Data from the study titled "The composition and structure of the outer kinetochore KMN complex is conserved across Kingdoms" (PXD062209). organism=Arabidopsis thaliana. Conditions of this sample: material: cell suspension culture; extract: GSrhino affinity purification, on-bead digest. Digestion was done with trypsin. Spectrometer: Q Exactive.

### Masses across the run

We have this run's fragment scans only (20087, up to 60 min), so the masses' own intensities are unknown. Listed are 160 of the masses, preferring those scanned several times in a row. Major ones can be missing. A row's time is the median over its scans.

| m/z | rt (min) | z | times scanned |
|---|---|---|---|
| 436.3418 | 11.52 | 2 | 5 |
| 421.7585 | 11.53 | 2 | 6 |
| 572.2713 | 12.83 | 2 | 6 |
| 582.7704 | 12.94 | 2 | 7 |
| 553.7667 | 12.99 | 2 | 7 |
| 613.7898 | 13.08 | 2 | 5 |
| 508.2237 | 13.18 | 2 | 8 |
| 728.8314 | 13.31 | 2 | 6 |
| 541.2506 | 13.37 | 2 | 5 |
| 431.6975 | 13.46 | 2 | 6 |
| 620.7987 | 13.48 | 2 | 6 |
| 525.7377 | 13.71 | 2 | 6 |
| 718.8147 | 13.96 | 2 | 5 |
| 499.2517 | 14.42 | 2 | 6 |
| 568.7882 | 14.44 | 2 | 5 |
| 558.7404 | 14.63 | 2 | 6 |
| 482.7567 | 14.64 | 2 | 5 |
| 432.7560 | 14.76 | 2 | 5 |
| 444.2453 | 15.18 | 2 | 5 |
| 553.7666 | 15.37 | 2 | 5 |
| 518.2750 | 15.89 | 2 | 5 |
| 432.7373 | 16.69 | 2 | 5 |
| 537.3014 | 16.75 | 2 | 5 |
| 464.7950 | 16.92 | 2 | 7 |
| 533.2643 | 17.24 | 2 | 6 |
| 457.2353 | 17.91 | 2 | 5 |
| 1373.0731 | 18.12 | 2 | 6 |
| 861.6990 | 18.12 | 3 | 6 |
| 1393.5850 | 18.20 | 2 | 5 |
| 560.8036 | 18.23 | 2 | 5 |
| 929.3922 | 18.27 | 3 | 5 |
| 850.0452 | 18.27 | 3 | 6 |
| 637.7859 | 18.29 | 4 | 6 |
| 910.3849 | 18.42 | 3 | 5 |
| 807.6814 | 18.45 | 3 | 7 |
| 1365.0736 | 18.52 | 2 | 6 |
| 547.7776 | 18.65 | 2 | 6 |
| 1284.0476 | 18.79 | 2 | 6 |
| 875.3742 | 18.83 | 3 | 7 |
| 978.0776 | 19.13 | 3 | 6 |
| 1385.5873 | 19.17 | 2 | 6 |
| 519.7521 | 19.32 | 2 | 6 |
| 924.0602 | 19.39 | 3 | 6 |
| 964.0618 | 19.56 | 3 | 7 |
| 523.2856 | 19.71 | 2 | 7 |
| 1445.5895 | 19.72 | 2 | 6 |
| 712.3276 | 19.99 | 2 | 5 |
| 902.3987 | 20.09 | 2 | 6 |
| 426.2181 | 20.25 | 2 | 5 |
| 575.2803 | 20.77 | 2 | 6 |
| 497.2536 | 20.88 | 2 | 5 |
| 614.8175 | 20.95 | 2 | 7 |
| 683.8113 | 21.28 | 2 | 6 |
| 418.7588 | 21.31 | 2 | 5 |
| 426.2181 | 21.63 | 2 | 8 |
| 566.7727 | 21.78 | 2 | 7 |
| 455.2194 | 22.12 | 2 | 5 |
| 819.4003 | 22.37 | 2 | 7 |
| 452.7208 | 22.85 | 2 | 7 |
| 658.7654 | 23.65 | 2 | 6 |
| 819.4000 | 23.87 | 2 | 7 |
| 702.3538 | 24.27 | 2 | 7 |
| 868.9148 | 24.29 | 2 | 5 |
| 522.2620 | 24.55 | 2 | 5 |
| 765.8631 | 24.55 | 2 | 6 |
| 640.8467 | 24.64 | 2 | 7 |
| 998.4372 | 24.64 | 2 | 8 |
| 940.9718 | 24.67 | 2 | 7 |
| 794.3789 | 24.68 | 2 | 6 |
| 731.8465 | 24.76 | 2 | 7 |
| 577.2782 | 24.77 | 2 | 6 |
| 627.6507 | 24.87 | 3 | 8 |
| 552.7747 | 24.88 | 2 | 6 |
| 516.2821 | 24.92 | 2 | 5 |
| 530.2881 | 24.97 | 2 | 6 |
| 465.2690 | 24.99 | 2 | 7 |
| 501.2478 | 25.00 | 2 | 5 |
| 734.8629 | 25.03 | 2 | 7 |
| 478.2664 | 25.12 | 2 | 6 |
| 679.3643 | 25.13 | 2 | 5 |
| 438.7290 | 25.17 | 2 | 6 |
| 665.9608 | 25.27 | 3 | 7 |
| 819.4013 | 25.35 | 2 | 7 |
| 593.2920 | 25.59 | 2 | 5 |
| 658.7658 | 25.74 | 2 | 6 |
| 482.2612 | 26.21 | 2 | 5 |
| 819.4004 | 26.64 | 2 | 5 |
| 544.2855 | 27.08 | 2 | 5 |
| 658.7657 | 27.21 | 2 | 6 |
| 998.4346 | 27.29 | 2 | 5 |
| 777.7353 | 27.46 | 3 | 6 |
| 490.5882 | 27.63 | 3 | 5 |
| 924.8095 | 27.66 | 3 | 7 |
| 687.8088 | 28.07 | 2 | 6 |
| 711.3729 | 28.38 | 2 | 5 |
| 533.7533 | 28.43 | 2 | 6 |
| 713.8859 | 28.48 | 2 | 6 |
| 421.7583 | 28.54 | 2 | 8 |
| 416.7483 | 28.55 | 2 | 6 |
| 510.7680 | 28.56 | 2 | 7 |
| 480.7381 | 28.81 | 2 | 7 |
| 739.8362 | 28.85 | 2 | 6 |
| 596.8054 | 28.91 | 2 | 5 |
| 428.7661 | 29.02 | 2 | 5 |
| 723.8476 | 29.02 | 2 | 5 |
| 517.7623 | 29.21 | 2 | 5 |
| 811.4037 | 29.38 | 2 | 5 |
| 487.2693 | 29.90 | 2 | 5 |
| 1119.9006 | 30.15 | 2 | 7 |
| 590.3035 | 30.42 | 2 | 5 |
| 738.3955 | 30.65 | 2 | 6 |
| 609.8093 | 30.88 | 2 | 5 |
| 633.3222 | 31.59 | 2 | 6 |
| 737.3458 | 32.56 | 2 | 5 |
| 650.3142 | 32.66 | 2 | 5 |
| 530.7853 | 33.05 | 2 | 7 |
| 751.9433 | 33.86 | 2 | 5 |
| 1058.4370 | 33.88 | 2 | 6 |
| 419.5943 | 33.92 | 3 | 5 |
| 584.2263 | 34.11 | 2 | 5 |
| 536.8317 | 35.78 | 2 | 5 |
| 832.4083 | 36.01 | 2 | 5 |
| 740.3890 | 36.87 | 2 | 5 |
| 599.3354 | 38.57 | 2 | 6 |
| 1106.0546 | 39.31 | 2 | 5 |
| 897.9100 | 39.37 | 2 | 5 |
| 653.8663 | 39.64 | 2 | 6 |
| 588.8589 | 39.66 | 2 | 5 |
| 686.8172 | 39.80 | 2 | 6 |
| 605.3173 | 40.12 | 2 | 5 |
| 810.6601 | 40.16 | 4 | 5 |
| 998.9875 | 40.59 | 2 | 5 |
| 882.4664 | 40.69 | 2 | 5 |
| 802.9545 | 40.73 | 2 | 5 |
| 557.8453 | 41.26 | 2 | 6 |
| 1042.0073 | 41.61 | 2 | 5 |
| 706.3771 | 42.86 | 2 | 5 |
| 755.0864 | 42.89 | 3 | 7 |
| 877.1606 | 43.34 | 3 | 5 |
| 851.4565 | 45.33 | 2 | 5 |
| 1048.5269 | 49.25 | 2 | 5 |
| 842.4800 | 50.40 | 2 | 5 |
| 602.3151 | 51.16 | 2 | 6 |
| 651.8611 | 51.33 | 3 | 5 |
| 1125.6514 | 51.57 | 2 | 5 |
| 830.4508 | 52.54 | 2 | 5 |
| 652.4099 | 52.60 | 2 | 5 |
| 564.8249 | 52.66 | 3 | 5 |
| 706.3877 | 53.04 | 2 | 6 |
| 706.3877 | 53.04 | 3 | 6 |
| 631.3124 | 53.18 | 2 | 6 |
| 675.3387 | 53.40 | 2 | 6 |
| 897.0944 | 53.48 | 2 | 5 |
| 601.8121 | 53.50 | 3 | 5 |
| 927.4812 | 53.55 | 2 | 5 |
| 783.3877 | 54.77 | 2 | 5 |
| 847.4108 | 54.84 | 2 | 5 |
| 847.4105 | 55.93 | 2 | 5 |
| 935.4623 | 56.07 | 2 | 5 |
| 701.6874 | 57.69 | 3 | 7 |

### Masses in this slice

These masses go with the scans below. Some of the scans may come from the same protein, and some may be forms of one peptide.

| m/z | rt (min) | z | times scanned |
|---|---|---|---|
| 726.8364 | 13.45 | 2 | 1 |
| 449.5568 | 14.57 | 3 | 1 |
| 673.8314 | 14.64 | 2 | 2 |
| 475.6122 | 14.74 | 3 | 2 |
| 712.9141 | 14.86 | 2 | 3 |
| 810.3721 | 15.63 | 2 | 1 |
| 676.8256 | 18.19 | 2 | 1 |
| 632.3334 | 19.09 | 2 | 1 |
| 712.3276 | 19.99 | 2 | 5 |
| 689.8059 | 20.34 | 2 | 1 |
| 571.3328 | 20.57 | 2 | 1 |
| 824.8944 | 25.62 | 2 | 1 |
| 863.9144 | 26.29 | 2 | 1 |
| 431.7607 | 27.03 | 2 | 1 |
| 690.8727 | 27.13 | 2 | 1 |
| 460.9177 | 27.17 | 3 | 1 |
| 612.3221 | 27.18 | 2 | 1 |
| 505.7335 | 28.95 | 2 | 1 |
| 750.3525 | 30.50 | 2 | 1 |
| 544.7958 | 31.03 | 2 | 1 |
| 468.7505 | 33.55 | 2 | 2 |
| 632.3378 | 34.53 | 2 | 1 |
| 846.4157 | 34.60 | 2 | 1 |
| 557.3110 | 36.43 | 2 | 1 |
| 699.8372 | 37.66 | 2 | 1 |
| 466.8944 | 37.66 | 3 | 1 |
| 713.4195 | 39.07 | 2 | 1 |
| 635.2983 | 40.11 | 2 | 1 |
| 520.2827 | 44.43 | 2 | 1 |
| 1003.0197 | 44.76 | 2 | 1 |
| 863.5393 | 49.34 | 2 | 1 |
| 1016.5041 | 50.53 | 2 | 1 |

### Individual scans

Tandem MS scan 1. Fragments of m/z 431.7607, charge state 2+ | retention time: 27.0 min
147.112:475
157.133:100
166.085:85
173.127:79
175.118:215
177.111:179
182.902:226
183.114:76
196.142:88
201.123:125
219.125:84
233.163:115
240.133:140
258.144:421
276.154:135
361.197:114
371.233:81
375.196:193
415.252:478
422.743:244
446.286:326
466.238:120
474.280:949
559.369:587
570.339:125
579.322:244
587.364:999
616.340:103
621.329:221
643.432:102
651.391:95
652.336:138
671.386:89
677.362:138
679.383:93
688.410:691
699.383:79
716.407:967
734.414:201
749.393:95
What it could be:
  RFGILEK (confidence 0.90)
Protein: Probable U3 small nucleolar RNA-associated protein 11 (At3g60360, Q9M223)
Identified fragments:
147.112:475 y_1
157.133:100 none
166.085:85 none
173.127:79 none
175.118:215 none
177.111:179 none
182.902:226 none
183.114:76 none
196.142:88 none
201.123:125 none
219.125:84 none
233.163:115 none
240.133:140 none
258.144:421 y_2-H2O
276.154:135 y_2
361.197:114 b_3
371.233:81 none
375.196:193 none
415.252:478 none
422.743:244 none
446.286:326 a_4
466.238:120 none
474.280:949 b_4
559.369:587 a_5
570.339:125 b_5-NH3
579.322:244 none
587.364:999 b_5
616.340:103 none
621.329:221 none
643.432:102 none
651.391:95 none
652.336:138 none
671.386:89 none
677.362:138 none
679.383:93 none
688.410:691 a_6
699.383:79 b_6-NH3
716.407:967 b_6
734.414:201 none
749.393:95 none

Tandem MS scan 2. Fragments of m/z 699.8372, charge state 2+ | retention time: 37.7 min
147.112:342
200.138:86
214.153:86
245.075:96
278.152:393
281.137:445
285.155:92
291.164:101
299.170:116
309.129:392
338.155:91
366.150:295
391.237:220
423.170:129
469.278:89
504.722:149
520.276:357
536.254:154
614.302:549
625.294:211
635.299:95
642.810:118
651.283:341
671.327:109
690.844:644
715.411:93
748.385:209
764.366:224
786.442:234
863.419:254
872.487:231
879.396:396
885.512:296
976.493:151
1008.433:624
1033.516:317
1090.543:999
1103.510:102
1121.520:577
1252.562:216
What it could be:
  GGGHGGLDIDELMK (confidence 0.99)
Protein: hypothetical protein (AT9943_LOCUS10165, A0A7G2EFR5)
Identified fragments:
147.112:342 y_1
200.138:86 none
214.153:86 none
245.075:96 int. DE
278.152:393 y_2
281.137:445 a_4
285.155:92 none
291.164:101 none
299.170:116 none
309.129:392 b_4
338.155:91 a_5
366.150:295 b_5
391.237:220 y_3
423.170:129 b_6
469.278:89 none
504.722:149 b_11²⁺
520.276:357 y_4
536.254:154 b_7
614.302:549 y_11²⁺
625.294:211 none
635.299:95 y_5
642.810:118 y_12²⁺
651.283:341 b_8
671.327:109 y_13²⁺
690.844:644 none
715.411:93 none
748.385:209 y_6
764.366:224 b_9
786.442:234 none
863.419:254 y_7
872.487:231 none
879.396:396 b_10
885.512:296 none
976.493:151 y_8
1008.433:624 b_11
1033.516:317 y_9
1090.543:999 y_10
1103.510:102 b_12-H2O
1121.520:577 b_12
1252.562:216 b_13

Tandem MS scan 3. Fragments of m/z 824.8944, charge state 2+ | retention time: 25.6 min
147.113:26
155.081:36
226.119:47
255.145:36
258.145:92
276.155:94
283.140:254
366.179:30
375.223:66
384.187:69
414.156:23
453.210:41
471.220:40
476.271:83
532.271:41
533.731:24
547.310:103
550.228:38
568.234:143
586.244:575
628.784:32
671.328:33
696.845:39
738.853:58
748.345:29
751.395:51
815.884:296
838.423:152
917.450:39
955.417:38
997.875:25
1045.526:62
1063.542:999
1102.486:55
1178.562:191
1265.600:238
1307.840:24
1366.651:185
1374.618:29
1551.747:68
What it could be: unknown

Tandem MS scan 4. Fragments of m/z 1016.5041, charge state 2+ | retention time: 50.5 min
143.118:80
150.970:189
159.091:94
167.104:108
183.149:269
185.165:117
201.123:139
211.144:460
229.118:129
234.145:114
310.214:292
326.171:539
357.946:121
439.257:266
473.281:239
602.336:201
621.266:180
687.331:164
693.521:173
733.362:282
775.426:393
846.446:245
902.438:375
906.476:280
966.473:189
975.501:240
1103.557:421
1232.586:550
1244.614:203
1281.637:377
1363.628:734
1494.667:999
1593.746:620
What it could be:
  DLPIVMMEQEIMEAINR (confidence 0.99)
Protein: ATP-dependent RNA helicase DEAH13 (FAS4, Q9C813)
Identified fragments:
143.118:80 none
150.970:189 none
159.091:94 none
167.104:108 none
183.149:269 int. LP-CO
185.165:117 none
201.123:139 a_2
211.144:460 int. LP
229.118:129 b_2
234.145:114 none
310.214:292 int. PIV
326.171:539 b_3
357.946:121 none
439.257:266 b_4
473.281:239 y_4
602.336:201 y_5
621.266:180 none
687.331:164 none
693.521:173 none
733.362:282 y_6
775.426:393 none
846.446:245 y_7
902.438:375 y_15²⁺
906.476:280 none
966.473:189 none
975.501:240 y_8
1103.557:421 y_9
1232.586:550 y_10
1244.614:203 none
1281.637:377 b_11-H2O
1363.628:734 y_11
1494.667:999 y_12
1593.746:620 y_13

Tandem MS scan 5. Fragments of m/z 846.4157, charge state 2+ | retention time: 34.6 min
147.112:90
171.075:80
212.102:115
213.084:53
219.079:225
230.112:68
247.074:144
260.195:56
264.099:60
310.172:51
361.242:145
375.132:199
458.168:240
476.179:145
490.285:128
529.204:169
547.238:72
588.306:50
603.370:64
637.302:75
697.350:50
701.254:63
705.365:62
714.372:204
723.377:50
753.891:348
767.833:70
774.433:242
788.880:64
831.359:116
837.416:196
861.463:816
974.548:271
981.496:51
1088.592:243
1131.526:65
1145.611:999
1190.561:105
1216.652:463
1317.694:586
What it could be:
  DMQTAGNISGNLETIK (confidence 0.99)
Protein: Calmodulin-binding transcription activator 5 (CAMTA5, O23463)
Identified fragments:
147.112:90 y_1
171.075:80 none
212.102:115 int. QT-H2O
213.084:53 none
219.079:225 a_2
230.112:68 int. QT
247.074:144 b_2
260.195:56 y_2
264.099:60 none
310.172:51 none
361.242:145 y_3
375.132:199 b_3
458.168:240 b_4-H2O
476.179:145 b_4
490.285:128 y_4
529.204:169 b_5-H2O
547.238:72 none
588.306:50 none
603.370:64 y_5
637.302:75 none
697.350:50 none
701.254:63 b_7-NH3
705.365:62 none
714.372:204 y_14-H2O²⁺
723.377:50 y_14²⁺
753.891:348 none
767.833:70 none
774.433:242 y_7
788.880:64 none
831.359:116 b_8
837.416:196 prec-H2O²⁺
861.463:816 y_8
974.548:271 y_9
981.496:51 none
1088.592:243 y_10
1131.526:65 none
1145.611:999 y_11
1190.561:105 none
1216.652:463 y_12
1317.694:586 y_13

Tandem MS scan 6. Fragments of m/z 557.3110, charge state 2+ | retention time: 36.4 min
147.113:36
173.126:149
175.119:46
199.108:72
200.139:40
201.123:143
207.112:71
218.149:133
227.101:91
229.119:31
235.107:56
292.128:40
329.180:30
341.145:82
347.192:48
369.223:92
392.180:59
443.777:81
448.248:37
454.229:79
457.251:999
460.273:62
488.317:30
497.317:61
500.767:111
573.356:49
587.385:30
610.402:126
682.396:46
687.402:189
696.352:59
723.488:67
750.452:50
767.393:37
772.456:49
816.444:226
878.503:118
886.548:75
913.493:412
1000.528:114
What it could be:
  ISPENLLEAK (confidence 0.99)
Protein: Calmodulin-binding transcription activator 5 (CAMTA5, O23463)
Identified fragments:
147.113:36 y_1
173.126:149 a_2
175.119:46 none
199.108:72 int. PE-CO
200.139:40 y_2-H2O
201.123:143 b_2
207.112:71 none
218.149:133 y_2
227.101:91 int. PE
229.119:31 none
235.107:56 none
292.128:40 none
329.180:30 y_3-H2O
341.145:82 int. PEN
347.192:48 y_3
369.223:92 none
392.180:59 none
443.777:81 none
448.248:37 y_8-H2O²⁺
454.229:79 int. PENL
457.251:999 y_8²⁺
460.273:62 y_4
488.317:30 none
497.317:61 none
500.767:111 y_9²⁺
573.356:49 y_5
587.385:30 none
610.402:126 none
682.396:46 none
687.402:189 y_6
696.352:59 int. PENLLE
723.488:67 none
750.452:50 none
767.393:37 none
772.456:49 none
816.444:226 y_7
878.503:118 none
886.548:75 none
913.493:412 y_8
1000.528:114 y_9
Probably co-isolated: DIYLLKPPR (2+), giving y_1 (175.12), b_2 (229.12), y_3 (369.22), b_3 (392.18), y_4 (497.32), y_5 (610.40), y_6 (723.49), y_7 (886.55)

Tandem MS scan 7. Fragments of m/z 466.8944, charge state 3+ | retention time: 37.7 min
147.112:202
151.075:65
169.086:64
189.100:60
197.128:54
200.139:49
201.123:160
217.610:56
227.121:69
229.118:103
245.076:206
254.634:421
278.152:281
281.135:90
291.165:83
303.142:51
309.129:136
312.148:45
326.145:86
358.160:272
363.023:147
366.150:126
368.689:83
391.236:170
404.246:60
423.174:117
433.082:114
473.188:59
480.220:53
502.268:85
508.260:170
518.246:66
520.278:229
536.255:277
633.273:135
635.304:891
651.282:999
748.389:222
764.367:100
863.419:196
Same neutral mass as scan 2, at another charge and at about the same time. The peaks in common include scan 2's b_9, y_1, y_2, y_3, y_4, y_5, y_6 and y_7.
What it could be:
  GGGHGGLDIDELMK (confidence 0.99)
Protein: hypothetical protein (AT9943_LOCUS10165, A0A7G2EFR5)
Identified fragments:
147.112:202 y_1
151.075:65 none
169.086:64 none
189.100:60 none
197.128:54 none
200.139:49 none
201.123:160 int. LD-CO
217.610:56 none
227.121:69 none
229.118:103 int. LD
245.076:206 int. DE
254.634:421 none
278.152:281 y_2
281.135:90 a_4
291.165:83 none
303.142:51 none
309.129:136 b_4
312.148:45 none
326.145:86 b_8²⁺
358.160:272 int. IDE
363.023:147 none
366.150:126 b_5
368.689:83 none
391.236:170 y_3
404.246:60 none
423.174:117 b_6
433.082:114 none
473.188:59 int. DIDE
480.220:53 none
502.268:85 y_4-H2O
508.260:170 y_9-H2O²⁺
518.246:66 b_7-H2O
520.278:229 y_4
536.255:277 b_7
633.273:135 b_8-H2O
635.304:891 y_5
651.282:999 b_8
748.389:222 y_6
764.367:100 b_9
863.419:196 y_7

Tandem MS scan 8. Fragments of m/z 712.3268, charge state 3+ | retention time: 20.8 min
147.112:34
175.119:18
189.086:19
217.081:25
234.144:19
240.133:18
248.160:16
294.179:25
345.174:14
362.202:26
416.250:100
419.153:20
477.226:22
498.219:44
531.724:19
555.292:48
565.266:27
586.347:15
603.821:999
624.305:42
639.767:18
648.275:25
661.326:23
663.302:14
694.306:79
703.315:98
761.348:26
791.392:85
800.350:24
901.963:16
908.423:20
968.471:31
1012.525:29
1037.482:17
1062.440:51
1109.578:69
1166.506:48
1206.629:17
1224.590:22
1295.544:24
What it could be: no peptide assigned

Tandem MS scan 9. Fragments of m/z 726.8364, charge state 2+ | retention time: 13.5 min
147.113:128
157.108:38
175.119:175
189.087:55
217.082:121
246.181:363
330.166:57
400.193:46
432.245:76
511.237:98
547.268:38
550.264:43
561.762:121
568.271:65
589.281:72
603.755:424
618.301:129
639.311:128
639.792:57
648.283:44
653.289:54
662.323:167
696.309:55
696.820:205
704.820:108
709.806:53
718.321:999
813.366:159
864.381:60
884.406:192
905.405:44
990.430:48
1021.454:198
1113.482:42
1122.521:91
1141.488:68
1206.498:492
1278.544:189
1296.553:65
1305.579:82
What it could be:
  SELTHAHEDADVK with an M+1 precursor (confidence 0.90)
Protein: Predicted proline-rich protein (At4g28300, Q9M0H8)
Identified fragments:
147.113:128 y_1
157.108:38 none
175.119:175 none
189.087:55 a_2
217.082:121 b_2
246.181:363 y_2
330.166:57 b_3
400.193:46 none
432.245:76 y_4
511.237:98 y_9²⁺
547.268:38 y_5
550.264:43 b_5-H2O
561.762:121 y_10²⁺
568.271:65 b_5
589.281:72 none
603.755:424 b_11²⁺
618.301:129 y_11²⁺
639.311:128 b_6
639.792:57 none
648.283:44 none
653.289:54 b_12²⁺
662.323:167 none
696.309:55 none
696.820:205 none
704.820:108 none
709.806:53 none
718.321:999 none
813.366:159 y_7
864.381:60 none
884.406:192 y_8
905.405:44 b_8
990.430:48 none
1021.454:198 y_9
1113.482:42 none
1122.521:91 y_10
1141.488:68 none
1206.498:492 b_11
1278.544:189 none
1296.553:65 none
1305.579:82 b_12
Probably co-isolated: RNETAYENYHR (2+), giving y_1 (175.12), b_3 (400.19), y_4 (589.28), y_5 (718.32), b_7 (864.38), b_9 (1141.49), b_10 (1278.54), y_10 (1296.55)

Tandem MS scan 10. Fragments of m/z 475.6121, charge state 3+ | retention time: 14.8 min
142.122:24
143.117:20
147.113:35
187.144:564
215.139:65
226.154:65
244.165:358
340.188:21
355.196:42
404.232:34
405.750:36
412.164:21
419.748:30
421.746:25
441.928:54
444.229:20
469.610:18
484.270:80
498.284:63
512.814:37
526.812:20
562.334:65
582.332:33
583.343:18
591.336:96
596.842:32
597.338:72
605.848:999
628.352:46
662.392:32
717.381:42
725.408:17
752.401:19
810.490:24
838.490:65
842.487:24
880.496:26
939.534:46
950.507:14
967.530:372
What it could be:
  TISKARGQPLEPK (confidence 0.99)
Identified fragments:
142.122:24 none
143.117:20 none
147.113:35 y_1
187.144:564 a_2
215.139:65 b_2
226.154:65 y_2-H2O
244.165:358 y_2
340.188:21 int. PLE
355.196:42 y_3-H2O
404.232:34 y_11³⁺
405.750:36 none
412.164:21 none
419.748:30 none
421.746:25 b_8²⁺
441.928:54 y_12³⁺
444.229:20 none
469.610:18 prec-H2O³⁺
484.270:80 b_5-NH3
498.284:63 y_9²⁺
512.814:37 none
526.812:20 b_10²⁺
562.334:65 y_10²⁺
582.332:33 b_11-H2O²⁺
583.343:18 y_5
591.336:96 b_11²⁺
596.842:32 y_11-H2O²⁺
597.338:72 y_11-NH3²⁺
605.848:999 y_11²⁺
628.352:46 none
662.392:32 y_12²⁺
717.381:42 none
725.408:17 none
752.401:19 none
810.490:24 none
838.490:65 none
842.487:24 b_8
880.496:26 none
939.534:46 b_9
950.507:14 none
967.530:372 none

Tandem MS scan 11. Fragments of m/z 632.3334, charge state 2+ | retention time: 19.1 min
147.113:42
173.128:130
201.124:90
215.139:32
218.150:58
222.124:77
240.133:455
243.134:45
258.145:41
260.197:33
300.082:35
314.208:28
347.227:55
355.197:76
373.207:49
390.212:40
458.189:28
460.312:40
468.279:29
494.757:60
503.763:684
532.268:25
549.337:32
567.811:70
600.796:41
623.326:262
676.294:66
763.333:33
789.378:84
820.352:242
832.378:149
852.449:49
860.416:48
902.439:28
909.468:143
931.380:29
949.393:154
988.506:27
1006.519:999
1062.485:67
What it could be:
  EKPGSSEAFIAK (confidence 0.99)
Protein: non-specific serine/threonine protein kinase (Q9MAI7)
Identified fragments:
147.113:42 y_1
173.128:130 none
201.124:90 y_2-NH3
215.139:32 none
218.150:58 y_2
222.124:77 none
240.133:455 b_2-H2O
243.134:45 none
258.145:41 b_2
260.197:33 none
300.082:35 none
314.208:28 y_3-NH3
347.227:55 none
355.197:76 b_3
373.207:49 none
390.212:40 none
458.189:28 int. PGSSE
460.312:40 none
468.279:29 none
494.757:60 y_10-H2O²⁺
503.763:684 y_10²⁺
532.268:25 none
549.337:32 y_5
567.811:70 y_11²⁺
600.796:41 none
623.326:262 prec-H2O²⁺
676.294:66 none
763.333:33 none
789.378:84 none
820.352:242 none
832.378:149 none
852.449:49 y_8
860.416:48 none
902.439:28 none
909.468:143 y_9
931.380:29 none
949.393:154 none
988.506:27 y_10-H2O
1006.519:999 y_10
1062.485:67 none
Probably co-isolated: SLLEGEGSSGGGGR (2+), giving y_9 (763.33), y_10 (820.35), y_11 (949.39), y_12 (1062.49)

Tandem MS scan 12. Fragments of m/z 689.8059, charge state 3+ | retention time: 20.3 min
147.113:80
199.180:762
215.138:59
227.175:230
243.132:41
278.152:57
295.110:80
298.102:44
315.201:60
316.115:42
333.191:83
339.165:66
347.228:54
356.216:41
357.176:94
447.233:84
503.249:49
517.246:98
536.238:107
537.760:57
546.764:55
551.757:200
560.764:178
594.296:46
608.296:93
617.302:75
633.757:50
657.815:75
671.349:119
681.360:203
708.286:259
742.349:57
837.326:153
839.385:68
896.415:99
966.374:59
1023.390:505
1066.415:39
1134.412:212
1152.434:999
What it could be: no peptide assigned

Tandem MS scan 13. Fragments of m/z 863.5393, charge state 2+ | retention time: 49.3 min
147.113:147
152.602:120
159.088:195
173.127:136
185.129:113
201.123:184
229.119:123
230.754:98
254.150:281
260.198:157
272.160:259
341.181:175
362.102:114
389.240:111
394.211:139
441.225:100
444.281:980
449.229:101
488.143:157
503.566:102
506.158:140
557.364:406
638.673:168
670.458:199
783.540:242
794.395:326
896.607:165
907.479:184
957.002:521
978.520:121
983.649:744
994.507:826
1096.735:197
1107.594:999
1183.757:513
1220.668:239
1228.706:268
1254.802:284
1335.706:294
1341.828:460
What it could be:
  LASLSASLSLLLLPSLK (confidence 0.99)
Protein: non-specific serine/threonine protein kinase (Q9MAI7)
Identified fragments:
147.113:147 y_1
152.602:120 none
159.088:195 none
173.127:136 int. SL-CO
185.129:113 b_2
201.123:184 int. SL
229.119:123 none
230.754:98 none
254.150:281 b_3-H2O
260.198:157 y_2
272.160:259 b_3
341.181:175 none
362.102:114 none
389.240:111 none
394.211:139 none
441.225:100 none
444.281:980 y_4
449.229:101 none
488.143:157 none
503.566:102 none
506.158:140 none
557.364:406 y_5
638.673:168 none
670.458:199 y_6
783.540:242 y_7
794.395:326 none
896.607:165 y_8
907.479:184 none
957.002:521 none
978.520:121 none
983.649:744 y_9
994.507:826 none
1096.735:197 y_10
1107.594:999 none
1183.757:513 y_11
1220.668:239 none
1228.706:268 none
1254.802:284 y_12
1335.706:294 none
1341.828:460 y_13

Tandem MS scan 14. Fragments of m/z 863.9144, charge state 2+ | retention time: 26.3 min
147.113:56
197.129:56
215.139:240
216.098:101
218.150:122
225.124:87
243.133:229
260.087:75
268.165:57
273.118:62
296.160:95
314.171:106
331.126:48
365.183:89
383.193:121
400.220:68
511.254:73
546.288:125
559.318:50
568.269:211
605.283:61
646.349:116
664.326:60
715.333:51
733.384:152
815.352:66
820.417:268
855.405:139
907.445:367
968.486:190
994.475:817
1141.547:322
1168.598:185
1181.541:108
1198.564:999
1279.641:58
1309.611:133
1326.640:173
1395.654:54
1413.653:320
What it could be:
  ELASQGFSSSSSNNIAK (confidence 0.99)
Protein: OVARIAN TUMOR DOMAIN-containing deubiquitinating enzyme 5 (OTU5, Q9LYC7)
Identified fragments:
147.113:56 y_1
197.129:56 none
215.139:240 a_2
216.098:101 int. SQ
218.150:122 y_2
225.124:87 b_2-H2O
243.133:229 b_2
260.087:75 none
268.165:57 none
273.118:62 int. SQG
296.160:95 b_3-H2O
314.171:106 b_3
331.126:48 none
365.183:89 none
383.193:121 b_4-H2O
400.220:68 int. LASQ
511.254:73 b_5-H2O
546.288:125 none
559.318:50 y_5
568.269:211 b_6-H2O
605.283:61 none
646.349:116 y_6
664.326:60 none
715.333:51 b_7-H2O
733.384:152 y_7
815.352:66 none
820.417:268 y_8
855.405:139 prec-NH3²⁺
907.445:367 y_9
968.486:190 none
994.475:817 y_10
1141.547:322 y_11
1168.598:185 none
1181.541:108 y_12-NH3
1198.564:999 y_12
1279.641:58 none
1309.611:133 y_13-NH3
1326.640:173 y_13
1395.654:54 y_14-H2O
1413.653:320 y_14

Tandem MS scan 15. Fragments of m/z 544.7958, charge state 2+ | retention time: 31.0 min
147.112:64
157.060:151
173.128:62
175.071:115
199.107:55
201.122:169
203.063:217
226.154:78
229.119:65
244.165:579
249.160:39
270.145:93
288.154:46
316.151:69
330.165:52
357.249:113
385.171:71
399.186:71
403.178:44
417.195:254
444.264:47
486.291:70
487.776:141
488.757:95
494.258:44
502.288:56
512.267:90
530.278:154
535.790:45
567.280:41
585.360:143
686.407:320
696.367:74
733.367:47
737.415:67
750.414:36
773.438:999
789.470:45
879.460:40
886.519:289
What it could be:
  SDISTVEIPK (confidence 0.99)
Protein: Probable U3 small nucleolar RNA-associated protein 11 (At3g60360, Q9M223)
Identified fragments:
147.112:64 y_1
157.060:151 none
173.128:62 int. IS-CO
175.071:115 a_2
199.107:55 none
201.122:169 int. IS
203.063:217 b_2
226.154:78 y_2-H2O
229.119:65 int. DI
244.165:579 y_2
249.160:39 none
270.145:93 none
288.154:46 a_3
316.151:69 b_3
330.165:52 int. TVE
357.249:113 y_3
385.171:71 b_4-H2O
399.186:71 none
403.178:44 b_4
417.195:254 int. DIST
444.264:47 none
486.291:70 y_4
487.776:141 none
488.757:95 none
494.258:44 none
502.288:56 none
512.267:90 none
530.278:154 none
535.790:45 prec-H2O²⁺
567.280:41 none
585.360:143 y_5
686.407:320 y_6
696.367:74 none
733.367:47 none
737.415:67 none
750.414:36 none
773.438:999 y_7
789.470:45 none
879.460:40 none
886.519:289 y_8

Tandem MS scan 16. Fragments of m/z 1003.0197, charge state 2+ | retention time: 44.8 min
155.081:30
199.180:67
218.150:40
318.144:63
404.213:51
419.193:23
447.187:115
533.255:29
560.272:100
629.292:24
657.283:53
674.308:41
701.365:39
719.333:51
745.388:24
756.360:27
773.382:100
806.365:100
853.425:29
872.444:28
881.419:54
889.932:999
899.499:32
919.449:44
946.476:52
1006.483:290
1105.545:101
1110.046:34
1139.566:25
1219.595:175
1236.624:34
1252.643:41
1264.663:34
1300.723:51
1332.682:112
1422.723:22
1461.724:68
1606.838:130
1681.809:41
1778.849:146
What it could be:
  IIPGYELNVSLSWEGEAK (confidence 0.99)
Protein: Aha1 domain-containing protein (MEC18.18, Q9LHL7)
Identified fragments:
155.081:30 int. PG
199.180:67 a_2
218.150:40 y_2
318.144:63 int. PGY
404.213:51 y_4
419.193:23 none
447.187:115 int. PGYE
533.255:29 y_5
560.272:100 int. PGYEL
629.292:24 none
657.283:53 none
674.308:41 none
701.365:39 none
719.333:51 y_6
745.388:24 none
756.360:27 none
773.382:100 none
806.365:100 y_7
853.425:29 none
872.444:28 none
881.419:54 y_16-NH3²⁺
889.932:999 y_16²⁺
899.499:32 none
919.449:44 y_8
946.476:52 y_17²⁺
1006.483:290 y_9
1105.545:101 y_10
1110.046:34 none
1139.566:25 none
1219.595:175 y_11
1236.624:34 none
1252.643:41 none
1264.663:34 none
1300.723:51 none
1332.682:112 y_12
1422.723:22 none
1461.724:68 y_13
1606.838:130 none
1681.809:41 y_15
1778.849:146 y_16

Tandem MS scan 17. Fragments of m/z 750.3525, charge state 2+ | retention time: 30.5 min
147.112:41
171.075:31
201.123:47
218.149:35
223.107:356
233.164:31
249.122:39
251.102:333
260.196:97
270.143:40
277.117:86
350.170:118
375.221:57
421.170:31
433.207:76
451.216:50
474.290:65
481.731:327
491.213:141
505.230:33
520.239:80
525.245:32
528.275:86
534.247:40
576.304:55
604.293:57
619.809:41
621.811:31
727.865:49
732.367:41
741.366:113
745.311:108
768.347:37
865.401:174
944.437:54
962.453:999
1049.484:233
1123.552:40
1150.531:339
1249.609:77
What it could be:
  SYVTSPPSFSNDAK (confidence 0.99)
Protein: Uncharacterized protein At2g18900 (At2g18900, O64620)
Identified fragments:
147.112:41 y_1
171.075:31 none
201.123:47 y_2-NH3
218.149:35 y_2
223.107:356 a_2
233.164:31 none
249.122:39 none
251.102:333 b_2
260.196:97 none
270.143:40 none
277.117:86 none
350.170:118 b_3
375.221:57 none
421.170:31 none
433.207:76 y_8²⁺
451.216:50 b_4
474.290:65 none
481.731:327 y_9²⁺
491.213:141 none
505.230:33 none
520.239:80 b_5-H2O
525.245:32 y_10²⁺
528.275:86 none
534.247:40 y_5
576.304:55 none
604.293:57 none
619.809:41 none
621.811:31 none
727.865:49 none
732.367:41 none
741.366:113 none
745.311:108 none
768.347:37 y_7
865.401:174 y_8
944.437:54 y_9-H2O
962.453:999 y_9
1049.484:233 y_10
1123.552:40 none
1150.531:339 y_11
1249.609:77 y_12

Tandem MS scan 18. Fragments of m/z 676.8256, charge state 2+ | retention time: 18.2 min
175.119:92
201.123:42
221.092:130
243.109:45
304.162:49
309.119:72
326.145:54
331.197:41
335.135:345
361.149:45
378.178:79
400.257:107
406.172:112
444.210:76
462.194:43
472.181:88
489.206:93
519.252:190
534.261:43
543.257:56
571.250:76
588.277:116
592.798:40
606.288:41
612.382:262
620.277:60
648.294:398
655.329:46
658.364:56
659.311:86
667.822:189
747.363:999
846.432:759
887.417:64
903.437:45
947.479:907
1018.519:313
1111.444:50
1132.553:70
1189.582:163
What it could be:
  YGNATVVENTER (confidence 0.99)
Protein: Aha1 domain-containing protein (MEC18.18, Q9LHL7)
Identified fragments:
175.119:92 y_1
201.123:42 int. TV
221.092:130 b_2
243.109:45 int. GNA
304.162:49 y_2
309.119:72 none
326.145:54 none
331.197:41 none
335.135:345 b_3
361.149:45 none
378.178:79 a_4
400.257:107 none
406.172:112 b_4
444.210:76 int. VENT
462.194:43 none
472.181:88 none
489.206:93 b_5-H2O
519.252:190 y_4
534.261:43 none
543.257:56 none
571.250:76 none
588.277:116 b_6-H2O
592.798:40 none
606.288:41 b_6
612.382:262 none
620.277:60 none
648.294:398 y_5
655.329:46 none
658.364:56 none
659.311:86 none
667.822:189 prec-H2O²⁺
747.363:999 y_6
846.432:759 y_7
887.417:64 none
903.437:45 none
947.479:907 y_8
1018.519:313 y_9
1111.444:50 none
1132.553:70 y_10
1189.582:163 y_11

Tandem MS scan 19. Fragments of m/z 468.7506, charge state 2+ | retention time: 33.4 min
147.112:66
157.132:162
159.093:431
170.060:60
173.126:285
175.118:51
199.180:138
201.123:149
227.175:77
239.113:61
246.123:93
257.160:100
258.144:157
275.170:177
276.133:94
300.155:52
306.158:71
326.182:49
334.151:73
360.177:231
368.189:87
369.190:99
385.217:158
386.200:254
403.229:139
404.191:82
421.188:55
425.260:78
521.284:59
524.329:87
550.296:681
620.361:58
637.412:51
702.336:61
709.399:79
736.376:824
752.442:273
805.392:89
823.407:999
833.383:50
What it could be:
  LSWFQQK (confidence 0.99)
Identified fragments:
147.112:66 y_1
157.132:162 none
159.093:431 immonium W
170.060:60 none
173.126:285 a_2
175.118:51 none
199.180:138 none
201.123:149 b_2
227.175:77 none
239.113:61 none
246.123:93 none
257.160:100 y_2-H2O
258.144:157 y_2-NH3
275.170:177 y_2
276.133:94 int. FQ
300.155:52 none
306.158:71 int. WF-CO
326.182:49 none
334.151:73 int. WF
360.177:231 y_5-NH3²⁺
368.189:87 none
369.190:99 b_3-H2O
385.217:158 y_3-H2O
386.200:254 y_3-NH3
403.229:139 y_3
404.191:82 int. FQQ
421.188:55 int. SWF
425.260:78 none
521.284:59 none
524.329:87 none
550.296:681 y_4
620.361:58 none
637.412:51 none
702.336:61 none
709.399:79 none
736.376:824 y_5
752.442:273 none
805.392:89 y_6-H2O
823.407:999 y_6
833.383:50 none

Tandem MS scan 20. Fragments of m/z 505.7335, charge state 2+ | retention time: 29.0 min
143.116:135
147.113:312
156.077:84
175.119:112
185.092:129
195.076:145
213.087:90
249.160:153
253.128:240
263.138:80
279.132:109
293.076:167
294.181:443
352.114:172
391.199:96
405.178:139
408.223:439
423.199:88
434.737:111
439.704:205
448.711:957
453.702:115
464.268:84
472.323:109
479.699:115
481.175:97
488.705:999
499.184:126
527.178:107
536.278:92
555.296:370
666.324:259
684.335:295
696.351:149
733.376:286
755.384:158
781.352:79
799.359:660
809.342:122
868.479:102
What it could be:
  NPDEFNFK (confidence 0.99)
Protein: Probable U3 small nucleolar RNA-associated protein 11 (At3g60360, Q9M223)
Identified fragments:
143.116:135 none
147.113:312 y_1
156.077:84 none
175.119:112 none
185.092:129 int. PD-CO
195.076:145 b_2-NH3
213.087:90 int. PD
249.160:153 none
253.128:240 none
263.138:80 none
279.132:109 none
293.076:167 none
294.181:443 y_2
352.114:172 none
391.199:96 y_3-NH3
405.178:139 none
408.223:439 y_3
423.199:88 none
434.737:111 none
439.704:205 y_7-H2O²⁺
448.711:957 y_7²⁺
453.702:115 none
464.268:84 none
472.323:109 none
479.699:115 none
481.175:97 none
488.705:999 none
499.184:126 none
527.178:107 none
536.278:92 none
555.296:370 y_4
666.324:259 y_5-H2O
684.335:295 y_5
696.351:149 none
733.376:286 none
755.384:158 none
781.352:79 y_6-H2O
799.359:660 y_6
809.342:122 none
868.479:102 none

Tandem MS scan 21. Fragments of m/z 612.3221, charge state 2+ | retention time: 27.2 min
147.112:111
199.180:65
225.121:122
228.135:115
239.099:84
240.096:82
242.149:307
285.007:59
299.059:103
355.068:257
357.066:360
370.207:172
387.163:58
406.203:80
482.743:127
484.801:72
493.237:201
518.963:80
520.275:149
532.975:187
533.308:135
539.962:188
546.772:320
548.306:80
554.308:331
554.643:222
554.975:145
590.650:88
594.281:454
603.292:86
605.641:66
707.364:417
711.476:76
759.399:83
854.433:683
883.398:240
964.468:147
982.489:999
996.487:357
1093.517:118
What it could be:
  IQQFLTSSSGR (confidence 0.99)
Protein: Endonuclease or glycosyl hydrolase (AN1_LOCUS16600, A0A654FJZ8)
Identified fragments:
147.112:111 none
199.180:65 none
225.121:122 b_2-NH3
228.135:115 none
239.099:84 none
240.096:82 none
242.149:307 b_2
285.007:59 none
299.059:103 none
355.068:257 none
357.066:360 none
370.207:172 b_3
387.163:58 none
406.203:80 y_4
482.743:127 y_9-H2O²⁺
484.801:72 none
493.237:201 y_5
518.963:80 none
520.275:149 none
532.975:187 none
533.308:135 none
539.962:188 none
546.772:320 y_10-H2O²⁺
548.306:80 none
554.308:331 none
554.643:222 none
554.975:145 none
590.650:88 none
594.281:454 y_6
603.292:86 none
605.641:66 none
707.364:417 y_7
711.476:76 none
759.399:83 none
854.433:683 y_8
883.398:240 none
964.468:147 none
982.489:999 y_9
996.487:357 none
1093.517:118 y_10-NH3

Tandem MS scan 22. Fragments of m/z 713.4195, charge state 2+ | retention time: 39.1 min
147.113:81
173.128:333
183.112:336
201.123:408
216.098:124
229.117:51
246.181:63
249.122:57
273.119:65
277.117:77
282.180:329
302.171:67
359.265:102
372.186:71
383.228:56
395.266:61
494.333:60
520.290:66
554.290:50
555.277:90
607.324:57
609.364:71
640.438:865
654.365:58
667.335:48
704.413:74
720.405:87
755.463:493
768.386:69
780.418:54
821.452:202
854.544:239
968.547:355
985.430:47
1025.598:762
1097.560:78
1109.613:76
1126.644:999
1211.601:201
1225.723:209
What it could be:
  VTVTGNVDPALLVK (confidence 0.99)
Protein: hypothetical protein (AT9943_LOCUS10165, A0A7G2EFR5)
Identified fragments:
147.113:81 y_1
173.128:333 a_2
183.112:336 b_2-H2O
201.123:408 b_2
216.098:124 none
229.117:51 none
246.181:63 y_2
249.122:57 none
273.119:65 int. TGN
277.117:77 none
282.180:329 b_3-H2O
302.171:67 int. TVT
359.265:102 y_3
372.186:71 int. VTGN
383.228:56 b_4-H2O
395.266:61 int. PALL
494.333:60 int. PALLV
520.290:66 none
554.290:50 b_6-H2O
555.277:90 b_6-NH3
607.324:57 none
609.364:71 none
640.438:865 y_6
654.365:58 none
667.335:48 none
704.413:74 prec-H2O²⁺
720.405:87 none
755.463:493 y_7
768.386:69 b_8-H2O
780.418:54 none
821.452:202 none
854.544:239 none
968.547:355 none
985.430:47 none
1025.598:762 y_10
1097.560:78 none
1109.613:76 y_11-NH3
1126.644:999 y_11
1211.601:201 none
1225.723:209 y_12

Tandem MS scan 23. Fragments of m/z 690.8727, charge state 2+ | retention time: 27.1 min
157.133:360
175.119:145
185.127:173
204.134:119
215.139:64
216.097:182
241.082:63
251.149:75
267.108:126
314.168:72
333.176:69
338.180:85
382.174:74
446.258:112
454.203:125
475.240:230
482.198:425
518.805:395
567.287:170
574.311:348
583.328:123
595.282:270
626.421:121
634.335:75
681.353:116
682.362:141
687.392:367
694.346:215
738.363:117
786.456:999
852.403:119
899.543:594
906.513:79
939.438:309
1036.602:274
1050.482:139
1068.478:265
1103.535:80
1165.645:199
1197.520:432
What it could be:
  SQEHIVLVHYR (confidence 0.99)
Protein: Calmodulin-binding transcription activator 5 (CAMTA5, O23463)
Identified fragments:
157.133:360 none
175.119:145 y_1
185.127:173 none
204.134:119 none
215.139:64 none
216.097:182 b_2
241.082:63 none
251.149:75 int. HI
267.108:126 int. EH
314.168:72 none
333.176:69 none
338.180:85 y_2
382.174:74 none
446.258:112 none
454.203:125 a_4
475.240:230 y_3
482.198:425 b_4
518.805:395 y_8²⁺
567.287:170 a_5
574.311:348 y_4
583.328:123 y_9²⁺
595.282:270 b_5
626.421:121 none
634.335:75 none
681.353:116 none
682.362:141 prec-NH3²⁺
687.392:367 y_5
694.346:215 b_6
738.363:117 none
786.456:999 y_6
852.403:119 none
899.543:594 y_7
906.513:79 none
939.438:309 none
1036.602:274 y_8
1050.482:139 none
1068.478:265 none
1103.535:80 none
1165.645:199 y_9
1197.520:432 none
Probably co-isolated: ALEESNYELEGK (2+), giving b_2 (185.13), y_2 (204.13), b_3 (314.17), y_3 (333.18), y_4 (446.26), y_6 (738.36), y_7 (852.40), y_8 (939.44), y_9 (1068.48), y_10 (1197.52)

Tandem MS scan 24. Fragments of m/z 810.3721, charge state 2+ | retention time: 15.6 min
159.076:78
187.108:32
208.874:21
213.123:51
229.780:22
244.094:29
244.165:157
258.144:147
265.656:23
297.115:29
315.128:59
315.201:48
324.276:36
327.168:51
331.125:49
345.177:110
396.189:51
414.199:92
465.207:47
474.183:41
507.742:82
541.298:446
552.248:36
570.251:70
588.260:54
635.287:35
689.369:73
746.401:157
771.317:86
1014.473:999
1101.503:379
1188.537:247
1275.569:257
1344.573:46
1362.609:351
What it could be:
  SAVSSSSPSSSDPEAPK (confidence 0.99)
Protein: Uridine/cytidine kinase UKL1, chloroplastic (UKL1, Q9FKS0)
Identified fragments:
159.076:78 b_2
187.108:32 int. VS
208.874:21 none
213.123:51 none
229.780:22 none
244.094:29 none
244.165:157 y_2
258.144:147 b_3
265.656:23 none
297.115:29 none
315.128:59 none
315.201:48 y_3
324.276:36 none
327.168:51 b_4-H2O
331.125:49 none
345.177:110 b_4
396.189:51 none
414.199:92 b_5-H2O
465.207:47 none
474.183:41 int. PSSSD
507.742:82 y_10²⁺
541.298:446 y_5
552.248:36 none
570.251:70 none
588.260:54 b_7-H2O
635.287:35 none
689.369:73 none
746.401:157 none
771.317:86 none
1014.473:999 y_10
1101.503:379 y_11
1188.537:247 y_12
1275.569:257 y_13
1344.573:46 y_14-H2O
1362.609:351 y_14

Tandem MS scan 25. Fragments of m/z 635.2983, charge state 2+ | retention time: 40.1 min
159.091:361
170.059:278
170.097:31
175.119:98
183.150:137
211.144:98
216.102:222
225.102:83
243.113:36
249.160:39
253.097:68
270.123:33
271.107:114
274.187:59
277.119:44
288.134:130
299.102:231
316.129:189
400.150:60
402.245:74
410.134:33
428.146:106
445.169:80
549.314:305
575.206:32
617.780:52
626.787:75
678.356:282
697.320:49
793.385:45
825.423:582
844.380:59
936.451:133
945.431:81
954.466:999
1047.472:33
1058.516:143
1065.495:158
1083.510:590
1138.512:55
What it could be:
  WEEFEFQVR (confidence 0.99)
Protein: Calmodulin-binding transcription activator 5 (CAMTA5, O23463) (or a close relative)
Identified fragments:
159.091:361 immonium W
170.059:278 none
170.097:31 none
175.119:98 y_1
183.150:137 none
211.144:98 none
216.102:222 none
225.102:83 none
243.113:36 none
249.160:39 none
253.097:68 none
270.123:33 none
271.107:114 none
274.187:59 y_2
277.119:44 int. EF
288.134:130 a_2
299.102:231 none
316.129:189 b_2
400.150:60 none
402.245:74 y_3
410.134:33 none
428.146:106 none
445.169:80 b_3
549.314:305 y_4
575.206:32 none
617.780:52 none
626.787:75 prec-NH3²⁺
678.356:282 y_5
697.320:49 none
793.385:45 none
825.423:582 y_6
844.380:59 none
936.451:133 y_7-H2O
945.431:81 none
954.466:999 y_7
1047.472:33 none
1058.516:143 none
1065.495:158 y_8-H2O
1083.510:590 y_8
1138.512:55 none

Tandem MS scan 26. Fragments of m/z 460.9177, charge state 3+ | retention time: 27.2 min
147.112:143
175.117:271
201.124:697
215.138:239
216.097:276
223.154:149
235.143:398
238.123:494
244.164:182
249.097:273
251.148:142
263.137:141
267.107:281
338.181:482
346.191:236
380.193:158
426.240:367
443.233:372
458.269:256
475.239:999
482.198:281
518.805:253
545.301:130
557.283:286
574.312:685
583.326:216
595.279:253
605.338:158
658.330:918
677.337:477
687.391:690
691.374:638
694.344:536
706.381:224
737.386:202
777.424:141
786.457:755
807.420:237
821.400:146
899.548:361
The same neutral mass as scan 23, in a different charge state and at about the same time. Shared peaks include that scan's y_2, y_3, y_4, y_5, y_6, y_7, y_8²⁺ and y_9²⁺.
What it could be:
  SQEHIVLVHYR (confidence 0.99)
Protein: Calmodulin-binding transcription activator 5 (CAMTA5, O23463)
Identified fragments:
147.112:143 none
175.117:271 y_1
201.124:697 none
215.138:239 none
216.097:276 b_2
223.154:149 int. HI-CO
235.143:398 none
238.123:494 y_3²⁺
244.164:182 none
249.097:273 int. EH-H2O
251.148:142 int. HI
263.137:141 none
267.107:281 int. EH
338.181:482 y_2
346.191:236 none
380.193:158 int. EHI
426.240:367 none
443.233:372 none
458.269:256 none
475.239:999 y_3
482.198:281 b_4
518.805:253 y_8²⁺
545.301:130 none
557.283:286 y_4-NH3
574.312:685 y_4
583.326:216 y_9²⁺
595.279:253 b_5
605.338:158 none
658.330:918 none
677.337:477 none
687.391:690 y_5
691.374:638 none
694.344:536 b_6
706.381:224 none
737.386:202 none
777.424:141 none
786.457:755 y_6
807.420:237 none
821.400:146 none
899.548:361 y_7

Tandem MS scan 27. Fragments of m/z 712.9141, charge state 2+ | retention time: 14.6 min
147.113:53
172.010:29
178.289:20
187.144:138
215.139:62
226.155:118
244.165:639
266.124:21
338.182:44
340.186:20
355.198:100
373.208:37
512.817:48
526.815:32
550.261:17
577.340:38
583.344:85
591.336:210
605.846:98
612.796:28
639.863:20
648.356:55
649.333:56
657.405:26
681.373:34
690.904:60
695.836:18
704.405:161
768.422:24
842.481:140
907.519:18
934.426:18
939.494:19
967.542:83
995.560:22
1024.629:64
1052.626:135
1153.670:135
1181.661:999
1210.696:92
The same neutral mass as scan 10, in a different charge state and at about the same time. The peaks in common include that scan's b_2, b_8, b_10²⁺, b_11²⁺, y_1, y_2, y_5 and y_11²⁺.
What it could be:
  TISKARGQPLEPK (confidence 0.99)
Identified fragments:
147.113:53 y_1
172.010:29 none
178.289:20 none
187.144:138 a_2
215.139:62 b_2
226.155:118 y_2-H2O
244.165:639 y_2
266.124:21 none
338.182:44 none
340.186:20 int. PLE
355.198:100 y_3-H2O
373.208:37 y_3
512.817:48 none
526.815:32 b_10²⁺
550.261:17 none
577.340:38 none
583.344:85 y_5
591.336:210 b_11²⁺
605.846:98 y_11²⁺
612.796:28 none
639.863:20 b_12²⁺
648.356:55 none
649.333:56 none
657.405:26 b_6
681.373:34 none
690.904:60 none
695.836:18 none
704.405:161 prec-NH3²⁺
768.422:24 y_7
842.481:140 b_8
907.519:18 none
934.426:18 none
939.494:19 none
967.542:83 none
995.560:22 y_9
1024.629:64 a_10
1052.626:135 b_10
1153.670:135 a_11
1181.661:999 b_11
1210.696:92 y_11

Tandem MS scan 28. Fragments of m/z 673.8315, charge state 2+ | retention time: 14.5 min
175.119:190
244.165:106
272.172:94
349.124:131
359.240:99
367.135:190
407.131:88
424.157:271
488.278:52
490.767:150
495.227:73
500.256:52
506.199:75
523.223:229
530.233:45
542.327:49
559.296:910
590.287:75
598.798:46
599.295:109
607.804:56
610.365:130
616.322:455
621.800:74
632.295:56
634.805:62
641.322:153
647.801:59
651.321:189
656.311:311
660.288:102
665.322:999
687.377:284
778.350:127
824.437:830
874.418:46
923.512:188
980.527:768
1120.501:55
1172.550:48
What it could be:
  DNHGVHAQEALR (confidence 0.99)
Protein: Large ribosomal subunit protein uL16x (RPL10C, Q93W22)
Identified fragments:
175.119:190 y_1
244.165:106 none
272.172:94 none
349.124:131 b_3-H2O
359.240:99 y_3
367.135:190 b_3
407.131:88 b_4-NH3
424.157:271 b_4
488.278:52 y_4
490.767:150 y_9²⁺
495.227:73 a_5
500.256:52 none
506.199:75 b_5-NH3
523.223:229 b_5
530.233:45 b_10²⁺
542.327:49 none
559.296:910 y_10²⁺
590.287:75 none
598.798:46 none
599.295:109 none
607.804:56 y_11-NH3²⁺
610.365:130 none
616.322:455 y_11²⁺
621.800:74 none
632.295:56 none
634.805:62 none
641.322:153 none
647.801:59 none
651.321:189 none
656.311:311 none
660.288:102 b_6
665.322:999 prec-NH3²⁺
687.377:284 y_6
778.350:127 none
824.437:830 y_7
874.418:46 none
923.512:188 y_8
980.527:768 y_9
1120.501:55 none
1172.550:48 b_11

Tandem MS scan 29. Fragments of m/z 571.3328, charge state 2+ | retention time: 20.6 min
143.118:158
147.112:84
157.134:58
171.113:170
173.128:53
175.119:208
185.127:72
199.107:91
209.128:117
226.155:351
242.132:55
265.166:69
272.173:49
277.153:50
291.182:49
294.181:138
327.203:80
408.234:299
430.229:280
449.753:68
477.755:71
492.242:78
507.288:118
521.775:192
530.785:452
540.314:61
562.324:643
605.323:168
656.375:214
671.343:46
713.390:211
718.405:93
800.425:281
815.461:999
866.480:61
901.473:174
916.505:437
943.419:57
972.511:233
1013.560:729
What it could be:
  KPTPLLTTDR (confidence 0.99)
Protein: Protein PAF1 homolog (VIP2, F4HQA1)
Identified fragments:
143.118:158 none
147.112:84 none
157.134:58 none
171.113:170 int. PT-CO
173.128:53 none
175.119:208 y_1
185.127:72 none
199.107:91 int. PT
209.128:117 b_2-NH3
226.155:351 b_2
242.132:55 none
265.166:69 none
272.173:49 none
277.153:50 none
291.182:49 none
294.181:138 none
327.203:80 b_3
408.234:299 y_7²⁺
430.229:280 none
449.753:68 y_8-H2O²⁺
477.755:71 none
492.242:78 y_4
507.288:118 y_9²⁺
521.775:192 none
530.785:452 none
540.314:61 none
562.324:643 prec-H2O²⁺
605.323:168 y_5
656.375:214 none
671.343:46 none
713.390:211 none
718.405:93 y_6
800.425:281 none
815.461:999 y_7
866.480:61 none
901.473:174 none
916.505:437 y_8
943.419:57 none
972.511:233 none
1013.560:729 y_9

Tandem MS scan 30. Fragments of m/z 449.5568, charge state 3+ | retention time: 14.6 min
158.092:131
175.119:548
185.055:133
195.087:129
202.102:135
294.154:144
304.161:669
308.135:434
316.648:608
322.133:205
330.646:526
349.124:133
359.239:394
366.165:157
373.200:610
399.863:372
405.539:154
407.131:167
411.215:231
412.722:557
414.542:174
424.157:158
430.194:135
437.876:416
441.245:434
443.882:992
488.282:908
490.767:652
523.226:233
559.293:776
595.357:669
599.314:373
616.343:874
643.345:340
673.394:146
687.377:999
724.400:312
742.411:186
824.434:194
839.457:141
The same neutral mass as scan 28, in a different charge state and at about the same time. The peaks in common include that scan's b_5, y_1, y_3, y_4, y_6, y_7, y_9²⁺ and y_10²⁺.
What it could be:
  DNHGVHAQEALR (confidence 0.99)
Protein: Large ribosomal subunit protein uL16x (RPL10C, Q93W22)
Identified fragments:
158.092:131 y_1-NH3
175.119:548 y_1
185.055:133 none
195.087:129 int. HG
202.102:135 none
294.154:144 int. HGV
304.161:669 none
308.135:434 none
316.648:608 none
322.133:205 b_6-NH3²⁺
330.646:526 b_6²⁺
349.124:133 b_3-H2O
359.239:394 y_3
366.165:157 b_7²⁺
373.200:610 y_10³⁺
399.863:372 none
405.539:154 none
407.131:167 b_4-NH3
411.215:231 y_11³⁺
412.722:557 y_7²⁺
414.542:174 none
424.157:158 b_4
430.194:135 b_8²⁺
437.876:416 none
441.245:434 none
443.882:992 prec-NH3³⁺
488.282:908 y_4
490.767:652 y_9²⁺
523.226:233 b_5
559.293:776 y_10²⁺
595.357:669 none
599.314:373 y_5-NH3
616.343:874 y_5
643.345:340 none
673.394:146 none
687.377:999 y_6
724.400:312 none
742.411:186 none
824.434:194 y_7
839.457:141 none

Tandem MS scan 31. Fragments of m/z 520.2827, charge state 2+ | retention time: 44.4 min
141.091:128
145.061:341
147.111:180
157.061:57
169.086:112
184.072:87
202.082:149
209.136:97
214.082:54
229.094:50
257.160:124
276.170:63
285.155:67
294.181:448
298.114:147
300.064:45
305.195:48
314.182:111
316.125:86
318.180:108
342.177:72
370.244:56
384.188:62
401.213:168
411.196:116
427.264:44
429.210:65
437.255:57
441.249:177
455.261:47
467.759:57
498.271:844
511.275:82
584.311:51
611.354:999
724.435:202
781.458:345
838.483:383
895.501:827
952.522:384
What it could be:
  SGGGGLLGFFK (confidence 0.99)
Protein: hypothetical protein (AT9943_LOCUS10165, A0A7G2EFR5)
Identified fragments:
141.091:128 none
145.061:341 b_2
147.111:180 y_1
157.061:57 none
169.086:112 none
184.072:87 b_3-H2O
202.082:149 b_3
209.136:97 none
214.082:54 none
229.094:50 int. GGGG
257.160:124 none
276.170:63 y_2-H2O
285.155:67 int. GGGL
294.181:448 y_2
298.114:147 b_5-H2O
300.064:45 none
305.195:48 none
314.182:111 none
316.125:86 b_5
318.180:108 int. LGF
342.177:72 none
370.244:56 none
384.188:62 none
401.213:168 a_6
411.196:116 b_6-H2O
427.264:44 none
429.210:65 b_6
437.255:57 none
441.249:177 y_3
455.261:47 none
467.759:57 none
498.271:844 y_4
511.275:82 prec-H2O²⁺
584.311:51 none
611.354:999 y_5
724.435:202 y_6
781.458:345 y_7
838.483:383 y_8
895.501:827 y_9
952.522:384 y_10

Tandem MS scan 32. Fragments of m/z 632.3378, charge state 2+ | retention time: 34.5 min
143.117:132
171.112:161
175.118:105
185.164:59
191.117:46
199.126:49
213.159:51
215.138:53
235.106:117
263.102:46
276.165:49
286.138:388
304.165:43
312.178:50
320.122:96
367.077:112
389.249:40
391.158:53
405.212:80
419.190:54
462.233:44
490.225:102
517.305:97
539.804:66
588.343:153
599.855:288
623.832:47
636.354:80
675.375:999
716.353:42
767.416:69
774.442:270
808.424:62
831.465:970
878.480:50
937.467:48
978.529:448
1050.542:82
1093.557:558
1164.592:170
What it could be:
  VADFGVSAQLTR (confidence 0.99)
Protein: non-specific serine/threonine protein kinase (Q9MAI7)
Identified fragments:
143.117:132 a_2
171.112:161 b_2
175.118:105 y_1
185.164:59 none
191.117:46 none
199.126:49 none
213.159:51 none
215.138:53 int. LT
235.106:117 int. DF-CO
263.102:46 int. DF
276.165:49 y_2
286.138:388 b_3
304.165:43 int. FGV
312.178:50 none
320.122:96 int. DFG
367.077:112 none
389.249:40 y_3
391.158:53 int. ADFG
405.212:80 none
419.190:54 int. DFGV
462.233:44 a_5
490.225:102 b_5
517.305:97 y_4
539.804:66 none
588.343:153 y_5
599.855:288 none
623.832:47 none
636.354:80 none
675.375:999 y_6
716.353:42 none
767.416:69 none
774.442:270 y_7
808.424:62 none
831.465:970 y_8
878.480:50 none
937.467:48 none
978.529:448 y_9
1050.542:82 none
1093.557:558 y_10
1164.592:170 y_11

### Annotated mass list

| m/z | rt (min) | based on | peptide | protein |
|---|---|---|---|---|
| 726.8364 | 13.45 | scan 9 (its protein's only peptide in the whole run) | SELTHAHEDADVK with an M+1 precursor | Predicted proline-rich protein (Q9M0H8) (rests on one peptide) |
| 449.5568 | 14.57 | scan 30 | DNHGVHAQEALR | RPL10C |
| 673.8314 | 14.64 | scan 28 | DNHGVHAQEALR | RPL10C |
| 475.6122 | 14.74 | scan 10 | TISKARGQPLEPK | - |
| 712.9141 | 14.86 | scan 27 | TISKARGQPLEPK | - |
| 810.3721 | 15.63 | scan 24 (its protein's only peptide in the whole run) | SAVSSSSPSSSDPEAPK | UKL1 (rests on one peptide) |
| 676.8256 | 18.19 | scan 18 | YGNATVVENTER | MEC18.18 |
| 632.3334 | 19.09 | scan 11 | EKPGSSEAFIAK | non-specific serine/threonine protein kinase (Q9MAI7) |
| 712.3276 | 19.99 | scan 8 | unknown | - |
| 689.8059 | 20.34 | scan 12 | unknown | - |
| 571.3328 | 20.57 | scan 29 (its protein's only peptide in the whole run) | KPTPLLTTDR | VIP2 (rests on one peptide) |
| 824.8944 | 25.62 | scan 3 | unknown | - |
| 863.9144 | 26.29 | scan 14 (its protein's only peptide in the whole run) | ELASQGFSSSSSNNIAK | OTU5 (rests on one peptide) |
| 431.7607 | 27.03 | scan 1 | RFGILEK | At3g60360 |
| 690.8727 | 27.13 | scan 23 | SQEHIVLVHYR | CAMTA5 |
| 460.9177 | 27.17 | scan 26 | SQEHIVLVHYR | CAMTA5 |
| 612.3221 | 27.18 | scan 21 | IQQFLTSSSGR | Endonuclease or glycosyl hydrolase (A0A654FJZ8) |
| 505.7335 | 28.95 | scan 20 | NPDEFNFK | At3g60360 |
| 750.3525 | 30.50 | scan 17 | SYVTSPPSFSNDAK | Uncharacterized protein At2g18900 (O64620) |
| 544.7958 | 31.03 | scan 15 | SDISTVEIPK | At3g60360 |
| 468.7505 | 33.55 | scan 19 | LSWFQQK | - |
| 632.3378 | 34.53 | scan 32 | VADFGVSAQLTR | non-specific serine/threonine protein kinase (Q9MAI7) |
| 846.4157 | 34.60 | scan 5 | DMQTAGNISGNLETIK | CAMTA5 |
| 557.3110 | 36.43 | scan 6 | ISPENLLEAK | CAMTA5 |
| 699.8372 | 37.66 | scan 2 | GGGHGGLDIDELMK | hypothetical protein (A0A7G2EFR5) |
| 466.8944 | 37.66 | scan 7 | GGGHGGLDIDELMK | hypothetical protein (A0A7G2EFR5) |
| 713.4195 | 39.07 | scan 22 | VTVTGNVDPALLVK | hypothetical protein (A0A7G2EFR5) |
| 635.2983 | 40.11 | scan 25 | WEEFEFQVR | CAMTA5 (or a close relative) |
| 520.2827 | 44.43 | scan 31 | SGGGGLLGFFK | hypothetical protein (A0A7G2EFR5) |
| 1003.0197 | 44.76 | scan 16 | IIPGYELNVSLSWEGEAK | MEC18.18 |
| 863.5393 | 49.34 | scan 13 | LASLSASLSLLLLPSLK | non-specific serine/threonine protein kinase (Q9MAI7) |
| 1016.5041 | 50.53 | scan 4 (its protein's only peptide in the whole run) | DLPIVMMEQEIMEAINR | FAS4 (rests on one peptide) |

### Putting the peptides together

- Scans 1, 15 and 20: 3 peptides of Probable U3 small nucleolar RNA-associated protein 11 (At3g60360, Q9M223). These scans cover residues 24-30, 59-66 and 152-161 of its 228 residues.
- Scans 2, 7, 22 and 31: 3 peptides of hypothetical protein (AT9943_LOCUS10165, A0A7G2EFR5). These scans cover residues 49-62, 328-338 and 387-400 of its 723 residues.
- Scans 5, 6, 23, 25 and 26: 4 peptides of Calmodulin-binding transcription activator 5 (CAMTA5, O23463). These scans cover residues 133-143, 479-487, 506-515 and 681-696 of its 923 residues. 1 of the peptides could also come from a close relative.
- Scans 11, 13 and 32: 3 peptides of non-specific serine/threonine protein kinase (Q9MAI7). These scans cover residues 162-173, 566-582 and 608-619 of its 690 residues.
- Scans 16 and 18: 2 peptides of Aha1 domain-containing protein (MEC18.18, Q9LHL7). These scans cover residues 79-96 and 331-342 of its 360 residues.